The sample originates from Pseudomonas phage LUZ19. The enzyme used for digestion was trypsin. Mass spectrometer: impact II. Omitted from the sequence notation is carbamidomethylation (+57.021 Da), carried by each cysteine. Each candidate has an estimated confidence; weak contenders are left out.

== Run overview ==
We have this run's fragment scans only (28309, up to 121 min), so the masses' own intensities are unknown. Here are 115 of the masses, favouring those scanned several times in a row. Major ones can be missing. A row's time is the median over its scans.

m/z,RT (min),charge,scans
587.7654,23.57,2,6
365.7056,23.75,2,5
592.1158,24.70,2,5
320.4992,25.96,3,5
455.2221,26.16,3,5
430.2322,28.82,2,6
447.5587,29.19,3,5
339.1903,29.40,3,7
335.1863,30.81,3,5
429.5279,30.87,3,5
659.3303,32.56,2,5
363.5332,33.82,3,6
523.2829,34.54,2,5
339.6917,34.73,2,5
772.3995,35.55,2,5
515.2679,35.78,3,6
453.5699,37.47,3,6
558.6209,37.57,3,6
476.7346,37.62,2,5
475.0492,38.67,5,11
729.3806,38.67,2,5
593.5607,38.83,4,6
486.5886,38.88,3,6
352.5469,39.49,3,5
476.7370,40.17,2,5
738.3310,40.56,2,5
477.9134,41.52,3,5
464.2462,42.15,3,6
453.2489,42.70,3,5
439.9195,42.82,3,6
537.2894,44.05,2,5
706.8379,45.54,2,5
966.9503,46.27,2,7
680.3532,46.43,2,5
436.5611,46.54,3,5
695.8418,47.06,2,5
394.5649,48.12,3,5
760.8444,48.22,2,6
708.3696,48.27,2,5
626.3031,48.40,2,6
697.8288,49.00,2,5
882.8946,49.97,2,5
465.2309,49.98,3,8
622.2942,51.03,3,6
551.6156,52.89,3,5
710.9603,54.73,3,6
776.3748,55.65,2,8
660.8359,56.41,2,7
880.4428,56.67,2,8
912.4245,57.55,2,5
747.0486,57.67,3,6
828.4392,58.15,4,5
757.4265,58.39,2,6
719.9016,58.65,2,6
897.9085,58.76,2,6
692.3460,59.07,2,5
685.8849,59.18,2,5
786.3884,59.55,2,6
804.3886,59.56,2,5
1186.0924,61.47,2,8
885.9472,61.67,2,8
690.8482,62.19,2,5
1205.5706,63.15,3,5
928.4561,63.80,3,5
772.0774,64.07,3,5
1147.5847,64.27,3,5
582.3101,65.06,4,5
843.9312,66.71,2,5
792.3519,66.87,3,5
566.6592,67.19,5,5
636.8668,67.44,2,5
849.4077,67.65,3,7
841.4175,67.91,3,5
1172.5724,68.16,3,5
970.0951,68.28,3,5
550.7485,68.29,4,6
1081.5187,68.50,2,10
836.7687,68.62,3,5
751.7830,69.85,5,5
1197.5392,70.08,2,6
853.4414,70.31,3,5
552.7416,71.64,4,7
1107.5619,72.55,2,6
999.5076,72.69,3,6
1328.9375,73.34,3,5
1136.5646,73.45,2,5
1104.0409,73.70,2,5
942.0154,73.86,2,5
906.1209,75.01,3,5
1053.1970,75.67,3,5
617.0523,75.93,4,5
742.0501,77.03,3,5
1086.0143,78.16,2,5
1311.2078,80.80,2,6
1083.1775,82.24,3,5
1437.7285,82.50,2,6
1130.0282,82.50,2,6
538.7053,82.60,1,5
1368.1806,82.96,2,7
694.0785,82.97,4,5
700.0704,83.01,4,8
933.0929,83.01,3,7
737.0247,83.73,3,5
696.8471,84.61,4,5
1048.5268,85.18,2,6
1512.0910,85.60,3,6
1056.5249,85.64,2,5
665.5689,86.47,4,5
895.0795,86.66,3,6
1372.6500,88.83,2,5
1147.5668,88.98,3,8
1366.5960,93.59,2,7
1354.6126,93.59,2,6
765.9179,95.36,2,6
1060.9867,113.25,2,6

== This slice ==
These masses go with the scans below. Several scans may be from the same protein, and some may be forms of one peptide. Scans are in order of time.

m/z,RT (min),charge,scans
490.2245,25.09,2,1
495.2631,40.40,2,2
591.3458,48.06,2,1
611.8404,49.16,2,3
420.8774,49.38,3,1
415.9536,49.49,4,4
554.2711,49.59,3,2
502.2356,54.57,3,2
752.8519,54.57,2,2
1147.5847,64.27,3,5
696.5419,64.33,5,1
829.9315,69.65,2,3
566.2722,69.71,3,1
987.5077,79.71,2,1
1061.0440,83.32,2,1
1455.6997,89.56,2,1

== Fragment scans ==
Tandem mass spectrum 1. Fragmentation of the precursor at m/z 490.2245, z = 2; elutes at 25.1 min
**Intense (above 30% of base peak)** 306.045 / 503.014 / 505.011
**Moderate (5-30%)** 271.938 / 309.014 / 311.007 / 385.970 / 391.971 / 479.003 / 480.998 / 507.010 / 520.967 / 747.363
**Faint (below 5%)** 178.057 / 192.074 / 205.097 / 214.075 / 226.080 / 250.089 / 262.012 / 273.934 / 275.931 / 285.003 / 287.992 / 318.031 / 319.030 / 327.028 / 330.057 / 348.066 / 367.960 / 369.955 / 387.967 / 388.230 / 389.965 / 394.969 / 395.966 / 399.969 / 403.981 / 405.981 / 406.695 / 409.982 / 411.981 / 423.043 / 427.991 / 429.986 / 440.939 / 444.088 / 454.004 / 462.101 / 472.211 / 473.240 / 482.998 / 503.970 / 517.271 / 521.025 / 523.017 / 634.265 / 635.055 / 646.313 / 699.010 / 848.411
Ranking: {"MTTEEAAAR": 0.75}
Protein: Internal virion protein (gp37, A9J7C5), if the peptide is right
Peak identities:
  205.097 a2+
  388.230 y4+
  517.271 y5+
  646.313 y6+
  747.363 y7+
  848.411 y8+

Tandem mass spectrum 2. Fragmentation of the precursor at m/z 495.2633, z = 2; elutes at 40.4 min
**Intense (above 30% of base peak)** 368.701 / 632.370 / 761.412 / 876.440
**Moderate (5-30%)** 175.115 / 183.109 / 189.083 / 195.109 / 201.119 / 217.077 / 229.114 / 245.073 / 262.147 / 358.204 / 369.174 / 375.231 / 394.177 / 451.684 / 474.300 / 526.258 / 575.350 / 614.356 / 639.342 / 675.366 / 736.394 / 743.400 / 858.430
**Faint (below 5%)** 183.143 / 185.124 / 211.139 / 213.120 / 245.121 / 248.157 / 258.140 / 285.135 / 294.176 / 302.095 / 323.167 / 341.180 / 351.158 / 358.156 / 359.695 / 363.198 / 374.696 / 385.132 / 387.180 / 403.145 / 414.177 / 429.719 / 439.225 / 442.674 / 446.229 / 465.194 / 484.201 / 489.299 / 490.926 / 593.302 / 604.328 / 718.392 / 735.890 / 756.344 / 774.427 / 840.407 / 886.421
Ranking: {"LDEGTVLSR": 0.99}
Protein: Internal virion protein (gp37, A9J7C5)
Peak identities:
  175.115 y1+
  201.119 a2+
  229.114 b2+
  245.073 internal DE
  245.121 y2-NH3+
  262.147 y2+
  302.095 internal DEG
  358.156 b3+
  358.204 y3-NH3+
  375.231 y3+
  403.145 internal DEGT
  429.719 y8-H2O++
  474.300 y4+
  575.350 y5+
  614.356 y6-H2O+
  632.370 y6+
  743.400 y7-H2O+
  761.412 y7+
  858.430 y8-H2O+
  876.440 y8+

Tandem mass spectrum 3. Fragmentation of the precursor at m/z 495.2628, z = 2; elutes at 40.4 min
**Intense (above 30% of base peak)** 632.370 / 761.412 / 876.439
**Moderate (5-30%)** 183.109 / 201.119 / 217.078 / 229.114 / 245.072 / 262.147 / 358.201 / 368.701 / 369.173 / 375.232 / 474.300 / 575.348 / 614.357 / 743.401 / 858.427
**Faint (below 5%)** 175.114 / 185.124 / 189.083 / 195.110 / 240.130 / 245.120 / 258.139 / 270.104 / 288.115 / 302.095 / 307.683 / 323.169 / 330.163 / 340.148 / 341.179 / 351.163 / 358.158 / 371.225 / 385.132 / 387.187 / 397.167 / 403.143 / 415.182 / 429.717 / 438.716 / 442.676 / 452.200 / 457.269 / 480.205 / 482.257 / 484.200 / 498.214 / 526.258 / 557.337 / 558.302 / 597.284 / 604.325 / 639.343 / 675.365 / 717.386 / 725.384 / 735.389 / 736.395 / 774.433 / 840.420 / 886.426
Same precursor as scan 2 and at about the same time. Shared peaks include that scan's y1+, y2+, y3+, y4+, y5+, y6+, y7+ and y8+.
Ranking: {"LDEGTVLSR": 0.99}
Protein: Internal virion protein (gp37, A9J7C5)
Peak identities:
  175.114 y1+
  201.119 a2+
  229.114 b2+
  245.120 y2-NH3+
  262.147 y2+
  288.115 internal EGT
  302.095 internal DEG
  307.683 y6-H2O++
  330.163 a3+
  340.148 b3-H2O+
  358.158 b3+
  358.201 y3-NH3+
  371.225 internal GTVL
  375.232 y3+
  387.187 a4+
  397.167 b4-H2O+
  403.143 internal DEGT
  415.182 b4+
  429.717 y8-H2O++
  438.716 y8++
  457.269 y4-NH3+
  474.300 y4+
  498.214 b5-H2O+
  557.337 y5-H2O+
  575.348 y5+
  597.284 b6-H2O+
  614.357 y6-H2O+
  632.370 y6+
  743.401 y7-H2O+
  761.412 y7+
  858.427 y8-H2O+
  876.439 y8+

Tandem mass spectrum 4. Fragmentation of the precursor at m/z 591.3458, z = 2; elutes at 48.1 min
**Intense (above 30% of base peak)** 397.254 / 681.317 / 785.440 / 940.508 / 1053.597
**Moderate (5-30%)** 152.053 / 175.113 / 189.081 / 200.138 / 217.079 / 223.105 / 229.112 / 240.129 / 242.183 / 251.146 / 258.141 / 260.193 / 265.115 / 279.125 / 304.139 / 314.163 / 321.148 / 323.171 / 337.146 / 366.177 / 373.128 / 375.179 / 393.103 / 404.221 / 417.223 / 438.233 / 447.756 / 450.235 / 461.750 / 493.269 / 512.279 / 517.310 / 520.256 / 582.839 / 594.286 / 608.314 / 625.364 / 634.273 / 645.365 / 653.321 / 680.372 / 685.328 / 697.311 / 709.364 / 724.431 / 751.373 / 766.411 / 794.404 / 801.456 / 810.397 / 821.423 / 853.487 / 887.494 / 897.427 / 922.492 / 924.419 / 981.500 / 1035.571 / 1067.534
Ranking: {"KLSEVLDHLK": 0.99}
Protein: Internal virion protein (gp37, A9J7C5)
Peak identities:
  242.183 b2+
  260.193 y2+
  366.177 internal LDH
  397.254 y3+
  461.750 b8++
  512.279 y4+
  582.839 precursor-NH3++
  625.364 y5+
  724.431 y6+
  785.440 b7+
  853.487 y7+
  922.492 b8+
  940.508 y8+
  1035.571 b9+
  1053.597 y9+

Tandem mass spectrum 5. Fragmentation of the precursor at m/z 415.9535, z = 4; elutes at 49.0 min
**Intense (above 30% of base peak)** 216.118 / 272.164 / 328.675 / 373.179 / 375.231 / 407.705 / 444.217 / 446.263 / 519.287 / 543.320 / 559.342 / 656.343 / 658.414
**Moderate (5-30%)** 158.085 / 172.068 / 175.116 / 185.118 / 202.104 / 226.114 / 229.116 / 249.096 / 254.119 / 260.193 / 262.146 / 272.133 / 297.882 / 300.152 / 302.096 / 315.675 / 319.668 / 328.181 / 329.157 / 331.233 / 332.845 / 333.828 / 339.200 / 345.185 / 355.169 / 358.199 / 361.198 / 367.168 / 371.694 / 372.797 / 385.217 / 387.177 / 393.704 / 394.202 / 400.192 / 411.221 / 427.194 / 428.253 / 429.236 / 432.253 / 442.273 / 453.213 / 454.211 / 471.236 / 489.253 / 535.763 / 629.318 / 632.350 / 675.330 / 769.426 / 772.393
Ranking: {"RDTAFGDELHSLSGR": 0.99}
Protein: Internal virion protein (gp37, A9J7C5)
Peak identities:
  175.116 y1+
  272.133 b2+
  302.096 internal GDE
  319.668 y6-H2O++
  328.675 y6++
  345.185 a3+
  355.169 b3-H2O+
  373.179 b3+
  385.217 y7++
  427.194 b4-NH3+
  432.253 y4+
  444.217 b4+
  519.287 y5+
  535.763 y10++
  656.343 y6+
  769.426 y7+

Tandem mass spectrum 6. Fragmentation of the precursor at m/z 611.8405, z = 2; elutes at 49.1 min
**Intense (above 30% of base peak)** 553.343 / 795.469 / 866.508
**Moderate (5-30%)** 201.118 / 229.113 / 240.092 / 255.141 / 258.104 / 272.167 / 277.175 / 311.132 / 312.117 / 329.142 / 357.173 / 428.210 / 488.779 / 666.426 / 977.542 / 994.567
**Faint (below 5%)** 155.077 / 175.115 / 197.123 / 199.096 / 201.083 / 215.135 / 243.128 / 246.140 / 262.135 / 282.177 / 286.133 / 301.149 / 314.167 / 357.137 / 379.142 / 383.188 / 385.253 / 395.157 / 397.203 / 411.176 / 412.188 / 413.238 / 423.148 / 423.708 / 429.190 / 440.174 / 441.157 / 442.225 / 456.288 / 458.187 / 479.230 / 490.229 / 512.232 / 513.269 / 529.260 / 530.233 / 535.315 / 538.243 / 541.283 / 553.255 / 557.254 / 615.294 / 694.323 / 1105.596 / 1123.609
Ranking: {"VEQAEIPAIPR": 0.99}
Protein: Internal virion protein (gp37, A9J7C5)
Peak identities:
  175.115 y1+
  201.118 a2+
  229.113 b2+
  255.141 y2-NH3+
  272.167 y2+
  277.175 y5++
  311.132 internal EQA-H2O
  314.167 internal AEI
  329.142 internal EQA
  357.173 b3+
  385.253 y3+
  428.210 b4+
  442.225 internal QAEI
  456.288 y4+
  458.187 internal EQAE
  488.779 y9-H2O++
  529.260 a5+
  553.343 y5+
  557.254 b5+
  666.426 y6+
  795.469 y7+
  866.508 y8+
  977.542 y9-NH3+
  994.567 y9+
  1105.596 y10-H2O+
  1123.609 y10+

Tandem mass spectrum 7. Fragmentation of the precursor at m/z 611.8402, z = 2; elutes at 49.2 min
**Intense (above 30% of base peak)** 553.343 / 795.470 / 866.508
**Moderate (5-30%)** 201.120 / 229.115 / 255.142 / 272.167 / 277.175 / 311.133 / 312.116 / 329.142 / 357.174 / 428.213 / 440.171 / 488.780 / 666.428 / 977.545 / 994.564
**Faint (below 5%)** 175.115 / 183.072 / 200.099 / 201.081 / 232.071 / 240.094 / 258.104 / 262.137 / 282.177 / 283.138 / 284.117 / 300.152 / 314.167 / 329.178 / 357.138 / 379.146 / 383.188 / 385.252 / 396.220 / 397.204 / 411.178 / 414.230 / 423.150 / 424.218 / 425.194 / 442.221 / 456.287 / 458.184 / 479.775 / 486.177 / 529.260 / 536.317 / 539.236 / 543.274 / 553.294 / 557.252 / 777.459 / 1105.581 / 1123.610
Same precursor as scan 6 and at about the same time. Recurring here: scan 6's y4+, y5+, y5++, y6+, y7+, y8+, y9+ and y10+.
Ranking: {"VEQAEIPAIPR": 0.99}
Protein: Internal virion protein (gp37, A9J7C5)
Peak identities:
  175.115 y1+
  201.120 a2+
  229.115 b2+
  255.142 y2-NH3+
  272.167 y2+
  277.175 y5++
  282.177 internal IPA
  311.133 internal EQA-H2O
  314.167 internal AEI
  329.142 internal EQA
  329.178 a3+
  357.174 b3+
  385.252 y3+
  411.178 b4-NH3+
  428.213 b4+
  456.287 y4+
  458.184 internal EQAE
  488.780 y9-H2O++
  529.260 a5+
  536.317 y5-NH3+
  539.236 b5-H2O+
  553.294 y10-H2O++
  553.343 y5+
  557.252 b5+
  666.428 y6+
  777.459 y7-H2O+
  795.470 y7+
  866.508 y8+
  977.545 y9-NH3+
  994.564 y9+
  1105.581 y10-H2O+
  1123.610 y10+

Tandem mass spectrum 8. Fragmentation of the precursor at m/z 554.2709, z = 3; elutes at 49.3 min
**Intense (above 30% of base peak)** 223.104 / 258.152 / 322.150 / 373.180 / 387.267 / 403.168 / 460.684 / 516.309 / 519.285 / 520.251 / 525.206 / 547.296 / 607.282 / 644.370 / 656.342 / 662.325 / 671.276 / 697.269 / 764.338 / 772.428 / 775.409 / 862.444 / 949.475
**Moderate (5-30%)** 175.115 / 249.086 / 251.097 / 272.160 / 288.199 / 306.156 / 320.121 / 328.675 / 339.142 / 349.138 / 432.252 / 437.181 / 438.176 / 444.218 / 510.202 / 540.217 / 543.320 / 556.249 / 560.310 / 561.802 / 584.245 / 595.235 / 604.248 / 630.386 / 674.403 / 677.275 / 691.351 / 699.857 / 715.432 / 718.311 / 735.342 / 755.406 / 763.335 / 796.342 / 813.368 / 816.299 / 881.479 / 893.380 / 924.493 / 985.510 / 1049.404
The same neutral mass as scan 5, in a different charge state and at about the same time. Recurring here: scan 5's b3+, b4+, y1+, y4+, y5+, y6+ and y6++.
Ranking: {"RDTAFGDELHSLSGR": 0.90}
Protein: Internal virion protein (gp37, A9J7C5)
Peak identities:
  175.115 y1+
  328.675 y6++
  373.180 b3+
  432.252 y4+
  438.176 b8-NH3++
  444.218 b4+
  519.285 y5+
  656.342 y6+
  763.335 b7+

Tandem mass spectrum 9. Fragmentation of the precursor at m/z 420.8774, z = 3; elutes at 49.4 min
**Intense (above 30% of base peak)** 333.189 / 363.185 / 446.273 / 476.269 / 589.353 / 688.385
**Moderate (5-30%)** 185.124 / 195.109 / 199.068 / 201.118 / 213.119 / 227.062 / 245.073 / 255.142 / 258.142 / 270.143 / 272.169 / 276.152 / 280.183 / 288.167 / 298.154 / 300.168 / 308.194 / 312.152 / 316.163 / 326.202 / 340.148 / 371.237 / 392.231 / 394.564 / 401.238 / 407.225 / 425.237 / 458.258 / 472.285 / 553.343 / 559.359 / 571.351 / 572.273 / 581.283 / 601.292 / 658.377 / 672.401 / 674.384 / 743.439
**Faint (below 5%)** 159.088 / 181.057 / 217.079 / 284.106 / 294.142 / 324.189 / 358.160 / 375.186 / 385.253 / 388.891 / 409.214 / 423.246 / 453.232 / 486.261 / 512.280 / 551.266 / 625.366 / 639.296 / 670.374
Ranking: not identified

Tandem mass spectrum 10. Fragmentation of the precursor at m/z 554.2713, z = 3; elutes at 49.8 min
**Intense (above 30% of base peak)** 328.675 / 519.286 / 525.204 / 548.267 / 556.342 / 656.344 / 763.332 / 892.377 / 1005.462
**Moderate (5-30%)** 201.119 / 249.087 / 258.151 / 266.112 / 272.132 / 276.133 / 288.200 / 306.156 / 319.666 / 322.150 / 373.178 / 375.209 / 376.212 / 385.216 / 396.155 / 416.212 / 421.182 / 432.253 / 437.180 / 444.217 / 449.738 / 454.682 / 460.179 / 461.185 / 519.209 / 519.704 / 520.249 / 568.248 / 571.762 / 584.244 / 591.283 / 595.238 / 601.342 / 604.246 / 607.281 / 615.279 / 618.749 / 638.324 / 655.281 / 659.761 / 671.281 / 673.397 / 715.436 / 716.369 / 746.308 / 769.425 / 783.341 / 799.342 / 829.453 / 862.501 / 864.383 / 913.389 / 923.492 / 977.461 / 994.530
The same precursor as scan 8. Shared peaks include that scan's b3+, b4+, b7+, y4+, y5+, y6+ and y6++.
Ranking: {"RDTAFGDELHSLSGR": 0.99}
Protein: Internal virion protein (gp37, A9J7C5)
Peak identities:
  272.132 b2+
  276.133 internal AFG
  319.666 y6-H2O++
  328.675 y6++
  373.178 b3+
  376.212 y7-H2O++
  385.216 y7++
  432.253 y4+
  444.217 b4+
  449.738 y8++
  519.286 y5+
  548.267 precursor-H2O+++
  571.762 b10++
  591.283 b5+
  615.279 b11++
  638.324 y6-H2O+
  656.344 y6+
  746.308 b7-NH3+
  763.332 b7+
  769.425 y7+
  864.383 a8+
  892.377 b8+
  977.461 a9+
  1005.462 b9+

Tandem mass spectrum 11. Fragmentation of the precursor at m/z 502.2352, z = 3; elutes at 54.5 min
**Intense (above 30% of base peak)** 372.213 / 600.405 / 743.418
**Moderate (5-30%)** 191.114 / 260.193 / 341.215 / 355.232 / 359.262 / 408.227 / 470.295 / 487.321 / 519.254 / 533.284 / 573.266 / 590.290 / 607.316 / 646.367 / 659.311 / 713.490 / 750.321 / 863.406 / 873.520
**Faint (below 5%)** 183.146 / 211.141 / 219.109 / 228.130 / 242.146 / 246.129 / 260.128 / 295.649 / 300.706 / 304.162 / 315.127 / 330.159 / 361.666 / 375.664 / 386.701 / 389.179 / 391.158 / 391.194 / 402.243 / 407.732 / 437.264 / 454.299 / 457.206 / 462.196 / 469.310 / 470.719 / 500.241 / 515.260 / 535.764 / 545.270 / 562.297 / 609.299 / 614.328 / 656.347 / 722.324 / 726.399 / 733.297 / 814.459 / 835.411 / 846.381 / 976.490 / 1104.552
Ranking: {"DTAFGDELHSLSGR": 0.60}
Protein: Internal virion protein (gp37, A9J7C5), if the peptide is right
Peak identities:
  260.128 a3+
  535.764 y10++
  609.299 y11++
  656.347 y6+

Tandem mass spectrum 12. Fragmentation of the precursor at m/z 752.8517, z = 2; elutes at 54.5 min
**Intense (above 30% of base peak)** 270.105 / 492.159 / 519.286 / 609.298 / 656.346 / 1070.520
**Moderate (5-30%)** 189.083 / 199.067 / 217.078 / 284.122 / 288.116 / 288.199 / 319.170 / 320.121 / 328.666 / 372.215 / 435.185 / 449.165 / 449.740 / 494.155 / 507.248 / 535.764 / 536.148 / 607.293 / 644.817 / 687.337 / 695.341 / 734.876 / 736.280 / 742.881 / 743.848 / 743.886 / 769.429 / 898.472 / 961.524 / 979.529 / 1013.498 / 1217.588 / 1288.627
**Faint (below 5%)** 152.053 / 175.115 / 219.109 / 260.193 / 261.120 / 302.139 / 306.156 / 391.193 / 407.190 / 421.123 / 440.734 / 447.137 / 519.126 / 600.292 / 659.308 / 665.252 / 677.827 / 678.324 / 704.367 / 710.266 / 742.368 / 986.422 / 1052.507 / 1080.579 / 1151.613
Compared with scan 5, the neutral mass is about 156.10 Da lighter. Recurring here: that scan's y5+, y6+, y7+ and y10++. Moved by the same mass: that scan's b4+ to 288.116 (b3+ here).
Ranking: {"DTAFGDELHSLSGR": 0.99}
Protein: Internal virion protein (gp37, A9J7C5)
Peak identities:
  270.105 b3-H2O+
  288.116 b3+
  319.170 y3+
  320.121 internal FGD
  407.190 a4+
  435.185 b4+
  440.734 y8-H2O++
  449.165 internal FGDE
  449.740 y8++
  507.248 y9++
  519.286 y5+
  535.764 y10++
  600.292 y11-H2O++
  609.298 y11++
  644.817 y12++
  656.346 y6+
  695.341 y13++
  736.280 b7+
  743.848 precursor-H2O++
  769.429 y7+
  898.472 y8+
  986.422 b9+
  1013.498 y9+
  1052.507 y10-H2O+
  1070.520 y10+
  1217.588 y11+
  1288.627 y12+

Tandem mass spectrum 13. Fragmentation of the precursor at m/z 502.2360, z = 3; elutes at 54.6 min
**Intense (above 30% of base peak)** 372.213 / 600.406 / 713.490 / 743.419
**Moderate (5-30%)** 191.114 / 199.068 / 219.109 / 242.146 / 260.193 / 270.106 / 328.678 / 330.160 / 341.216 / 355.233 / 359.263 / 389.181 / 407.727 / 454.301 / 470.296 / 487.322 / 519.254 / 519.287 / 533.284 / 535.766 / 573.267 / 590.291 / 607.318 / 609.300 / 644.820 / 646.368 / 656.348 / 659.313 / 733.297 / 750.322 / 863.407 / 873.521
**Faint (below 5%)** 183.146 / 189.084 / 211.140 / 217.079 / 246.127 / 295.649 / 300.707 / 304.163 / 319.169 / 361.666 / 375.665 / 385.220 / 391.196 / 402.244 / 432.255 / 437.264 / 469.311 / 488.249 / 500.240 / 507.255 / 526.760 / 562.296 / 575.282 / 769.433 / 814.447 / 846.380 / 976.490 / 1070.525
The same neutral mass as scan 12, at another charge and at about the same time. Recurring here: scan 12's y5+, y6+, y7+, y9++, y10+, y10++, y11++ and y12++.
Ranking: {"DTAFGDELHSLSGR": 0.99}
Protein: Internal virion protein (gp37, A9J7C5)
Peak identities:
  217.079 b2+
  270.106 b3-H2O+
  319.169 y3+
  328.678 y6++
  385.220 y7++
  432.255 y4+
  507.255 y9++
  519.287 y5+
  526.760 y10-H2O++
  535.766 y10++
  609.300 y11++
  644.820 y12++
  656.348 y6+
  769.433 y7+
  1070.525 y10+

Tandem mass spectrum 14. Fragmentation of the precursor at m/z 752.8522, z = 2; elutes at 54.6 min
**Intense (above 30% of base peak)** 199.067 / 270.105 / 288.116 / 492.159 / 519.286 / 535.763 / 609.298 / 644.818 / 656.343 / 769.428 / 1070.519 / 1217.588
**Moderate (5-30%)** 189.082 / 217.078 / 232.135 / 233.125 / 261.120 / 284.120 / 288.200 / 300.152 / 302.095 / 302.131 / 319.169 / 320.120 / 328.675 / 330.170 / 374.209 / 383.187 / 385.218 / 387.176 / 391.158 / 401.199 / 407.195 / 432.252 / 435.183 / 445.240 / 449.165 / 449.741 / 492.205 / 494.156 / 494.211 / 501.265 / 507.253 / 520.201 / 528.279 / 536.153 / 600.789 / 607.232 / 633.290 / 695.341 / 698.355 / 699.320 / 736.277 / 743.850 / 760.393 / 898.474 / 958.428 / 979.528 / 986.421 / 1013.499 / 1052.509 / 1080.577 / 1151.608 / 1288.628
Same precursor as scan 12 and at about the same time. The peaks in common include scan 12's y9++, y10+, y10++, y11+, y11++, y12+, y12++ and y13++.
Ranking: {"DTAFGDELHSLSGR": 0.99}
Protein: Internal virion protein (gp37, A9J7C5)
Peak identities:
  199.067 b2-H2O+
  217.078 b2+
  270.105 b3-H2O+
  288.116 b3+
  319.169 y3+
  385.218 y7++
  391.158 internal AFGD
  432.252 y4+
  435.183 b4+
  449.165 internal FGDE
  449.741 y8++
  492.205 b5+
  507.253 y9++
  519.286 y5+
  535.763 y10++
  600.789 y11-NH3++
  607.232 b6+
  609.298 y11++
  644.818 y12++
  656.343 y6+
  695.341 y13++
  736.277 b7+
  743.850 precursor-H2O++
  769.428 y7+
  898.474 y8+
  958.428 a9+
  986.421 b9+
  1013.499 y9+
  1052.509 y10-H2O+
  1070.519 y10+
  1217.588 y11+
  1288.628 y12+

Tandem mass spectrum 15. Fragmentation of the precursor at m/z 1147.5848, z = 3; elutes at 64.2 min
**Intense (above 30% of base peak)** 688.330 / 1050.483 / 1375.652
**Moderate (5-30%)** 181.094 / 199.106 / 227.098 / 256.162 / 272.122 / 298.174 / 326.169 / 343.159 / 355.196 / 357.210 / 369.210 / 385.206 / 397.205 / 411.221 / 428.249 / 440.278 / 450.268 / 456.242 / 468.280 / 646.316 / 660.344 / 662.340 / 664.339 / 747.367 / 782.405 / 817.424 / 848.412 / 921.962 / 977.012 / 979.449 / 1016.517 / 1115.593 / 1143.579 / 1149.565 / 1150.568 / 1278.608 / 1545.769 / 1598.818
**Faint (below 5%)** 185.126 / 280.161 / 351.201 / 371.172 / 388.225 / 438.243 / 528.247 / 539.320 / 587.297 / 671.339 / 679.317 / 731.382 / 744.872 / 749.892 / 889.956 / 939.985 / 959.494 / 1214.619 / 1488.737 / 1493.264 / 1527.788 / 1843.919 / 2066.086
Ranking: {"IAAEAPTQPHVPEVSAPTVGLPEVAMTTEEAAAR": 0.99}
Protein: Internal virion protein (gp37, A9J7C5)
Peak identities:
  185.126 b2+
  256.162 b3+
  272.122 internal AAE
  298.174 internal PTV
  326.169 internal VPE
  343.159 internal AAEA
  355.196 internal VSAP
  385.206 b4+
  388.225 y4+
  397.205 internal GLPE
  428.249 a5+
  438.243 b5-H2O+
  456.242 b5+
  468.280 internal PTVGL
  528.247 internal PEVAM
  646.316 y6+
  660.344 internal PTQPHV
  662.340 b13-H2O++
  671.339 b13++
  679.317 y13-H2O++
  688.330 y13++
  744.872 y14++
  747.367 y7+
  782.405 b8+
  848.412 y8+
  889.956 b18-H2O++
  921.962 y18++
  939.985 b19-NH3++
  977.012 b20++
  979.449 y9+
  1016.517 b10+
  1050.483 y10+
  1115.593 b11+
  1149.565 y11+
  1150.568 y11+ 13C
  1278.608 y12+
  1375.652 y13+
  1488.737 y14+
  1493.264 y29++
  1527.788 b15+
  1545.769 y15+
  1598.818 b16+
  2066.086 b21+

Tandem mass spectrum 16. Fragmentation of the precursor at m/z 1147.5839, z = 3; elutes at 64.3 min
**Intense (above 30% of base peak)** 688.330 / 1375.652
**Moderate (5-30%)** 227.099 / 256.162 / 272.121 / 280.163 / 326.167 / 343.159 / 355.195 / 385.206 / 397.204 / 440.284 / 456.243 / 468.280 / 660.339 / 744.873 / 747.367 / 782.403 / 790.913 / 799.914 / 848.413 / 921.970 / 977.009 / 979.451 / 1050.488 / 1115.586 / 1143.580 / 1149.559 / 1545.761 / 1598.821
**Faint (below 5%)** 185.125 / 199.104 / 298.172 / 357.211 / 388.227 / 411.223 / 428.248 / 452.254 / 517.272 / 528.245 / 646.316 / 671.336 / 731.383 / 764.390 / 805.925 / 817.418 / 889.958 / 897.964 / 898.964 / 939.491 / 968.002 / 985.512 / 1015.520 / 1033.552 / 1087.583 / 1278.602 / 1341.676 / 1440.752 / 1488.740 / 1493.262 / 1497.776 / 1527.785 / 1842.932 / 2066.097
The same precursor as scan 15 and at about the same time. Recurring here: that scan's y12+, y13+, y13++, y14+, y14++, y15+, y18++ and y29++.
Ranking: {"IAAEAPTQPHVPEVSAPTVGLPEVAMTTEEAAAR": 0.99}
Protein: Internal virion protein (gp37, A9J7C5)
Peak identities:
  256.162 b3+
  343.159 internal AAEA
  357.211 a4+
  385.206 b4+
  388.227 y4+
  428.248 a5+
  456.243 b5+
  468.280 internal PTVGL
  517.272 y5+
  646.316 y6+
  688.330 y13++
  744.873 y14++
  747.367 y7+
  764.390 b15++
  782.403 b8+
  790.913 b16-H2O++
  799.914 b16++
  848.413 y8+
  889.958 b18-H2O++
  898.964 b18++
  921.970 y18++
  939.491 b19-H2O++
  968.002 b20-H2O++
  977.009 b20++
  979.451 y9+
  1033.552 b21++
  1050.488 y10+
  1115.586 b11+
  1149.559 y11+
  1278.602 y12+
  1341.676 b13+
  1375.652 y13+
  1440.752 b14+
  1488.740 y14+
  1493.262 y29++
  1527.785 b15+
  1545.761 y15+
  1598.821 b16+
  1842.932 y18+
  2066.097 b21+

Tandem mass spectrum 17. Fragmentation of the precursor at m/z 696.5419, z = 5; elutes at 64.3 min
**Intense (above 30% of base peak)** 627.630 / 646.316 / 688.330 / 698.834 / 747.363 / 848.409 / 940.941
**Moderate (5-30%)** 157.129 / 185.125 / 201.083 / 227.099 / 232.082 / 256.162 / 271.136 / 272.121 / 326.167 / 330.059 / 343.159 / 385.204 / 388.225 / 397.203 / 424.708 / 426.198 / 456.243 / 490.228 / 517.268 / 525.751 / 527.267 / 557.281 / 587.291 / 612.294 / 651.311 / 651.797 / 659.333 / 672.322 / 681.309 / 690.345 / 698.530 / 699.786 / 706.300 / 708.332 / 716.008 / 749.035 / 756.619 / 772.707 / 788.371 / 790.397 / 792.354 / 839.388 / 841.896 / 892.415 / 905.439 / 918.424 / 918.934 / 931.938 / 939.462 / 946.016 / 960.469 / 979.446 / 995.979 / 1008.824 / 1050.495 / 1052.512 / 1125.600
Ranking: none found

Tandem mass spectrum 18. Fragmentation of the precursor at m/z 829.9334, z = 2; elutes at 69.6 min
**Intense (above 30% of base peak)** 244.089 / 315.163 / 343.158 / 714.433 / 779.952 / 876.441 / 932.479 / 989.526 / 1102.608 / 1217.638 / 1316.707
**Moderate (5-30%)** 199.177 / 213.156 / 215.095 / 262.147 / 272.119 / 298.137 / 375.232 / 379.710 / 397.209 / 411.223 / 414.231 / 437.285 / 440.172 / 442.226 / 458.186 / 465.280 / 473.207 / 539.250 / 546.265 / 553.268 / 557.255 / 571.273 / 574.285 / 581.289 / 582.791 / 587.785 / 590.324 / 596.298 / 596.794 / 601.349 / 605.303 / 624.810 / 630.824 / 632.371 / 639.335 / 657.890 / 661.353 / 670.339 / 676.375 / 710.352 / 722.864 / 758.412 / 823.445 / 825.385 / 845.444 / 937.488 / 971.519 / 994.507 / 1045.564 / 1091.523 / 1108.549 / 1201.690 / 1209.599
Relative to scan 2, the neutral mass is about 669.34 Da heavier. The peaks in common include scan 2's y2+, y3+, y6+ and y8+.
Ranking: {"AGDVVDLLDEGTVLSR": 0.99}
Protein: Internal virion protein (gp37, A9J7C5)
Peak identities:
  244.089 b3+
  262.147 y2+
  315.163 a4+
  343.158 b4+
  375.232 y3+
  414.231 a5+
  442.226 b5+
  539.250 b6-H2O+
  557.255 b6+
  632.371 y6+
  670.339 b7+
  876.441 y8+
  971.519 y9-H2O+
  989.526 y9+
  1102.608 y10+
  1217.638 y11+
  1316.707 y12+

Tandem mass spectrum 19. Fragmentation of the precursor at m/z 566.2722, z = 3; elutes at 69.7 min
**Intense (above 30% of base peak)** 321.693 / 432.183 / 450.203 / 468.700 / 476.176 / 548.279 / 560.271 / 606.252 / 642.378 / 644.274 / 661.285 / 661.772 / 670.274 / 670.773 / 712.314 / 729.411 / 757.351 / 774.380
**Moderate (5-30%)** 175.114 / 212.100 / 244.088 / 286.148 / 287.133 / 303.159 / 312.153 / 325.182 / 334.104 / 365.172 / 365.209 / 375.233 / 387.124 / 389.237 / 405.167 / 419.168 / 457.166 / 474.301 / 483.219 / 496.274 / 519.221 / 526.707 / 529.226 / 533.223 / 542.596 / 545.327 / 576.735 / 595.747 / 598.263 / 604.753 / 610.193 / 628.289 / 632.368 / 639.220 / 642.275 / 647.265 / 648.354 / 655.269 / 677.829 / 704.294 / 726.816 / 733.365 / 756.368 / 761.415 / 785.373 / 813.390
Ranking: {"AGDVVDLLDEGTVLSR with a calcium ion in place of two protons (+37.947 Da) (unlocalised)": 0.40}
Protein: Internal virion protein (gp37, A9J7C5), if the peptide is right
Peak identities:
  244.088 b3+
  375.233 y3+
  474.301 y4+
  542.596 y15+++
  560.271 precursor-H2O+++
  628.289 y11++
  632.368 y6+
  677.829 y12++
  761.415 y7+
  813.390 y15++

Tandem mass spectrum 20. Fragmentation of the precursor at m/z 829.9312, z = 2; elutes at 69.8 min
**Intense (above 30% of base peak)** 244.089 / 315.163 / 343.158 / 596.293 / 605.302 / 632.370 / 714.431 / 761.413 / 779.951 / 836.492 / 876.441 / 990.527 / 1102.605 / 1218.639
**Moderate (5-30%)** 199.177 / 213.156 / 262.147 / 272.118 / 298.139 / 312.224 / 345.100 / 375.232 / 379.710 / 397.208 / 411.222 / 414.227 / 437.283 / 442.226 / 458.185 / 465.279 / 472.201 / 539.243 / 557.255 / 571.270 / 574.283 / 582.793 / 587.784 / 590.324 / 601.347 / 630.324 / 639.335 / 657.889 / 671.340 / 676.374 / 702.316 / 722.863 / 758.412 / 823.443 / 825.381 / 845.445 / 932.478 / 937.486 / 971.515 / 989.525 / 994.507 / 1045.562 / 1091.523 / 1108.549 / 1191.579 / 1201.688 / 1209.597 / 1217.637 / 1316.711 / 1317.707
Same precursor as scan 18 and at about the same time. Shared peaks include scan 18's y2+, y3+, y6+, y8+, y9+, y10+, y11+ and y12+.
Ranking: {"AGDVVDLLDEGTVLSR": 0.99}
Protein: Internal virion protein (gp37, A9J7C5)
Peak identities:
  244.089 b3+
  262.147 y2+
  315.163 a4+
  343.158 b4+
  375.232 y3+
  442.226 b5+
  539.243 b6-H2O+
  557.255 b6+
  632.370 y6+
  761.413 y7+
  876.441 y8+
  971.515 y9-H2O+
  989.525 y9+
  1102.605 y10+
  1217.637 y11+
  1316.711 y12+

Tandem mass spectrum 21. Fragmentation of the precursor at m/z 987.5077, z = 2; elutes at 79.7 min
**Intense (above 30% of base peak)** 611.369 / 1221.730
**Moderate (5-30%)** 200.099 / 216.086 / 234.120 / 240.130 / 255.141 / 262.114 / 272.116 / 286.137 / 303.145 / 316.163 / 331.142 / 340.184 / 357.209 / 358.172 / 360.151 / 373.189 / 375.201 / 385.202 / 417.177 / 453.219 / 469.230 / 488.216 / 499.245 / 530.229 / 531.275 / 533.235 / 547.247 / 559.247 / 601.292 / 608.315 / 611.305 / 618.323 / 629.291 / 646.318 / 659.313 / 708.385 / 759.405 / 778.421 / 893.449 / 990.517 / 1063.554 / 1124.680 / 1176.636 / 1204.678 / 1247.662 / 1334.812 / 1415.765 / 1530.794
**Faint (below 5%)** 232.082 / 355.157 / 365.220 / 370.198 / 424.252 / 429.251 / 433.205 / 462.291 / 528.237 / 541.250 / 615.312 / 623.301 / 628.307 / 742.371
Ranking: {"AAGMLDPAALAVDAVTFGAGR": 0.99}
Protein: Internal virion protein (gp37, A9J7C5)
Peak identities:
  331.142 b4+
  373.189 internal AGML
  417.177 internal GMLD
  608.315 y6+
  708.385 y15++
  778.421 y8+
  893.449 y9+
  1063.554 y11+
  1176.636 y12+
  1415.765 y15+
  1530.794 y16+

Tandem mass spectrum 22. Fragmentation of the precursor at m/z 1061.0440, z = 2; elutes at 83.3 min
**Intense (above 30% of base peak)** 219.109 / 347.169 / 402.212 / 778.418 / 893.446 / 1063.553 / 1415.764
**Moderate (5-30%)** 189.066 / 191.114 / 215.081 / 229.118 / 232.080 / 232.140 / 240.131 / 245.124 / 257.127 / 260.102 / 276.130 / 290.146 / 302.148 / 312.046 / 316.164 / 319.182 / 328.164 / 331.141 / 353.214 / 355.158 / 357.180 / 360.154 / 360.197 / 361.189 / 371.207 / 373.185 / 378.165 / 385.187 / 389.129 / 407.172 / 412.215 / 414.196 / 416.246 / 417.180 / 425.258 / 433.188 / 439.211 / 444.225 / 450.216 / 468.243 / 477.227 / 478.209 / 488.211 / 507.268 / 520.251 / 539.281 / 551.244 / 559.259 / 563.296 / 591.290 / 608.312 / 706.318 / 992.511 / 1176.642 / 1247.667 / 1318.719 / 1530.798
Compared with scan 21, this peptide measures about 147.07 Da heavier. Recurring here: that scan's y6+, y8+, y9+, y11+, y12+, y15+ and y16+. Shifted by that mass: scan 21's b4+ to 478.209 (b5+ here).
Ranking: {"FAAGMLDPAALAVDAVTFGAGR": 0.99}
Protein: Internal virion protein (gp37, A9J7C5)
Peak identities:
  219.109 b2+
  229.118 internal LD
  232.140 y2+
  240.131 internal PAA
  290.146 b3+
  331.141 internal AAGM
  347.169 b4+
  353.214 internal PAAL
  355.158 internal DPAA
  360.154 internal MLD
  360.197 y4+
  417.180 internal GMLD
  450.216 a5+
  478.209 b5+
  507.268 y5+
  563.296 a6+
  591.290 b6+
  608.312 y6+
  706.318 b7+
  778.418 y8+
  893.446 y9+
  992.511 y10+
  1063.553 y11+
  1176.642 y12+
  1247.667 y13+
  1318.719 y14+
  1415.764 y15+
  1530.798 y16+

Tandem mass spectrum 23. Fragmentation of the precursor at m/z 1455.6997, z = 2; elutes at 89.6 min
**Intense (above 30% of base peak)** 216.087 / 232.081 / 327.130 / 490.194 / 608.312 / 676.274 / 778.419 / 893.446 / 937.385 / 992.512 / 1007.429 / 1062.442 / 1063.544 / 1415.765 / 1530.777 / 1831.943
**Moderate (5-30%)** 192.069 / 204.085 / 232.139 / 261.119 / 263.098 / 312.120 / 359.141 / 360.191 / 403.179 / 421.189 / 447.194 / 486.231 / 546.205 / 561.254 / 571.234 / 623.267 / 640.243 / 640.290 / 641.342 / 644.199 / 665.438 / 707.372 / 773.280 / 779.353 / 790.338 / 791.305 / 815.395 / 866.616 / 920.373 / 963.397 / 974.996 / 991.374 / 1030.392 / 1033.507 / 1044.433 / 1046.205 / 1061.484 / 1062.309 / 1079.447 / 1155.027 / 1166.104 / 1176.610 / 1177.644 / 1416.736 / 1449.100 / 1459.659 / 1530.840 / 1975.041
Against scan 22, this peptide measures about 789.31 Da heavier. Shared peaks include scan 22's y2+, y6+, y8+, y9+, y10+, y11+, y15+ and y16+. Shifted by that mass: scan 22's b3+ to 1079.447 (b9+ here).
Ranking: {"DNPYWNFAAGMLDPAALAVDAVTFGAGR": 0.99}
Protein: Internal virion protein (gp37, A9J7C5)
Peak identities:
  232.139 y2+
  327.130 b3+
  490.194 b4+
  608.312 y6+
  676.274 b5+
  707.372 y7+
  773.280 b6-NH3+
  778.419 y8+
  779.353 internal PYWNFA
  893.446 y9+
  920.373 b7-NH3+
  937.385 b7+
  992.512 y10+
  1062.442 b9-NH3+
  1063.544 y11+
  1079.447 b9+
  1415.765 y15+
  1530.777 y16+
  1831.943 y19+

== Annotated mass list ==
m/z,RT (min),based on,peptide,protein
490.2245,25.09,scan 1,MTTEEAAAR (uncertain),"gp37, if the peptide is right"
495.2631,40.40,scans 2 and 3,LDEGTVLSR,gp37
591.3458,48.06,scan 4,KLSEVLDHLK,gp37
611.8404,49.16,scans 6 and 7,VEQAEIPAIPR,gp37
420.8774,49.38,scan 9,not assigned,-
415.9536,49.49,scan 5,RDTAFGDELHSLSGR,gp37
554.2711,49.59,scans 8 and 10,RDTAFGDELHSLSGR,gp37
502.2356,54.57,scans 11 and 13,DTAFGDELHSLSGR,gp37
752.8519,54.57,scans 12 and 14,DTAFGDELHSLSGR,gp37
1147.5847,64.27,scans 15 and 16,IAAEAPTQPHVPEVSAPTVGLPEVAMTTEEAAAR,gp37
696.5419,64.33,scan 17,not assigned,-
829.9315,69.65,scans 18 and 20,AGDVVDLLDEGTVLSR,gp37
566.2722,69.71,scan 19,"AGDVVDLLDEGTVLSR and a calcium ion in place of two protons (+37.947 Da), position not fixed by the fragments (only a guess)","gp37, if the peptide is right"
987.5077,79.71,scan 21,AAGMLDPAALAVDAVTFGAGR,gp37
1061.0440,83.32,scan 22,FAAGMLDPAALAVDAVTFGAGR,gp37
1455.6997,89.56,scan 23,DNPYWNFAAGMLDPAALAVDAVTFGAGR,gp37

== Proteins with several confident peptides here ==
- Scans 2, 3, 4, 5, 6, 7, 8, 10, 12, 13, 14, 15, 16, 18, 20, 21, 22 and 23: 10 peptides of Internal virion protein (gp37, A9J7C5). These scans cover residues 164-191, 248-281, 285-300 and 305-340 of its 1337 residues. Scans 1, 11 and 19 may belong here too.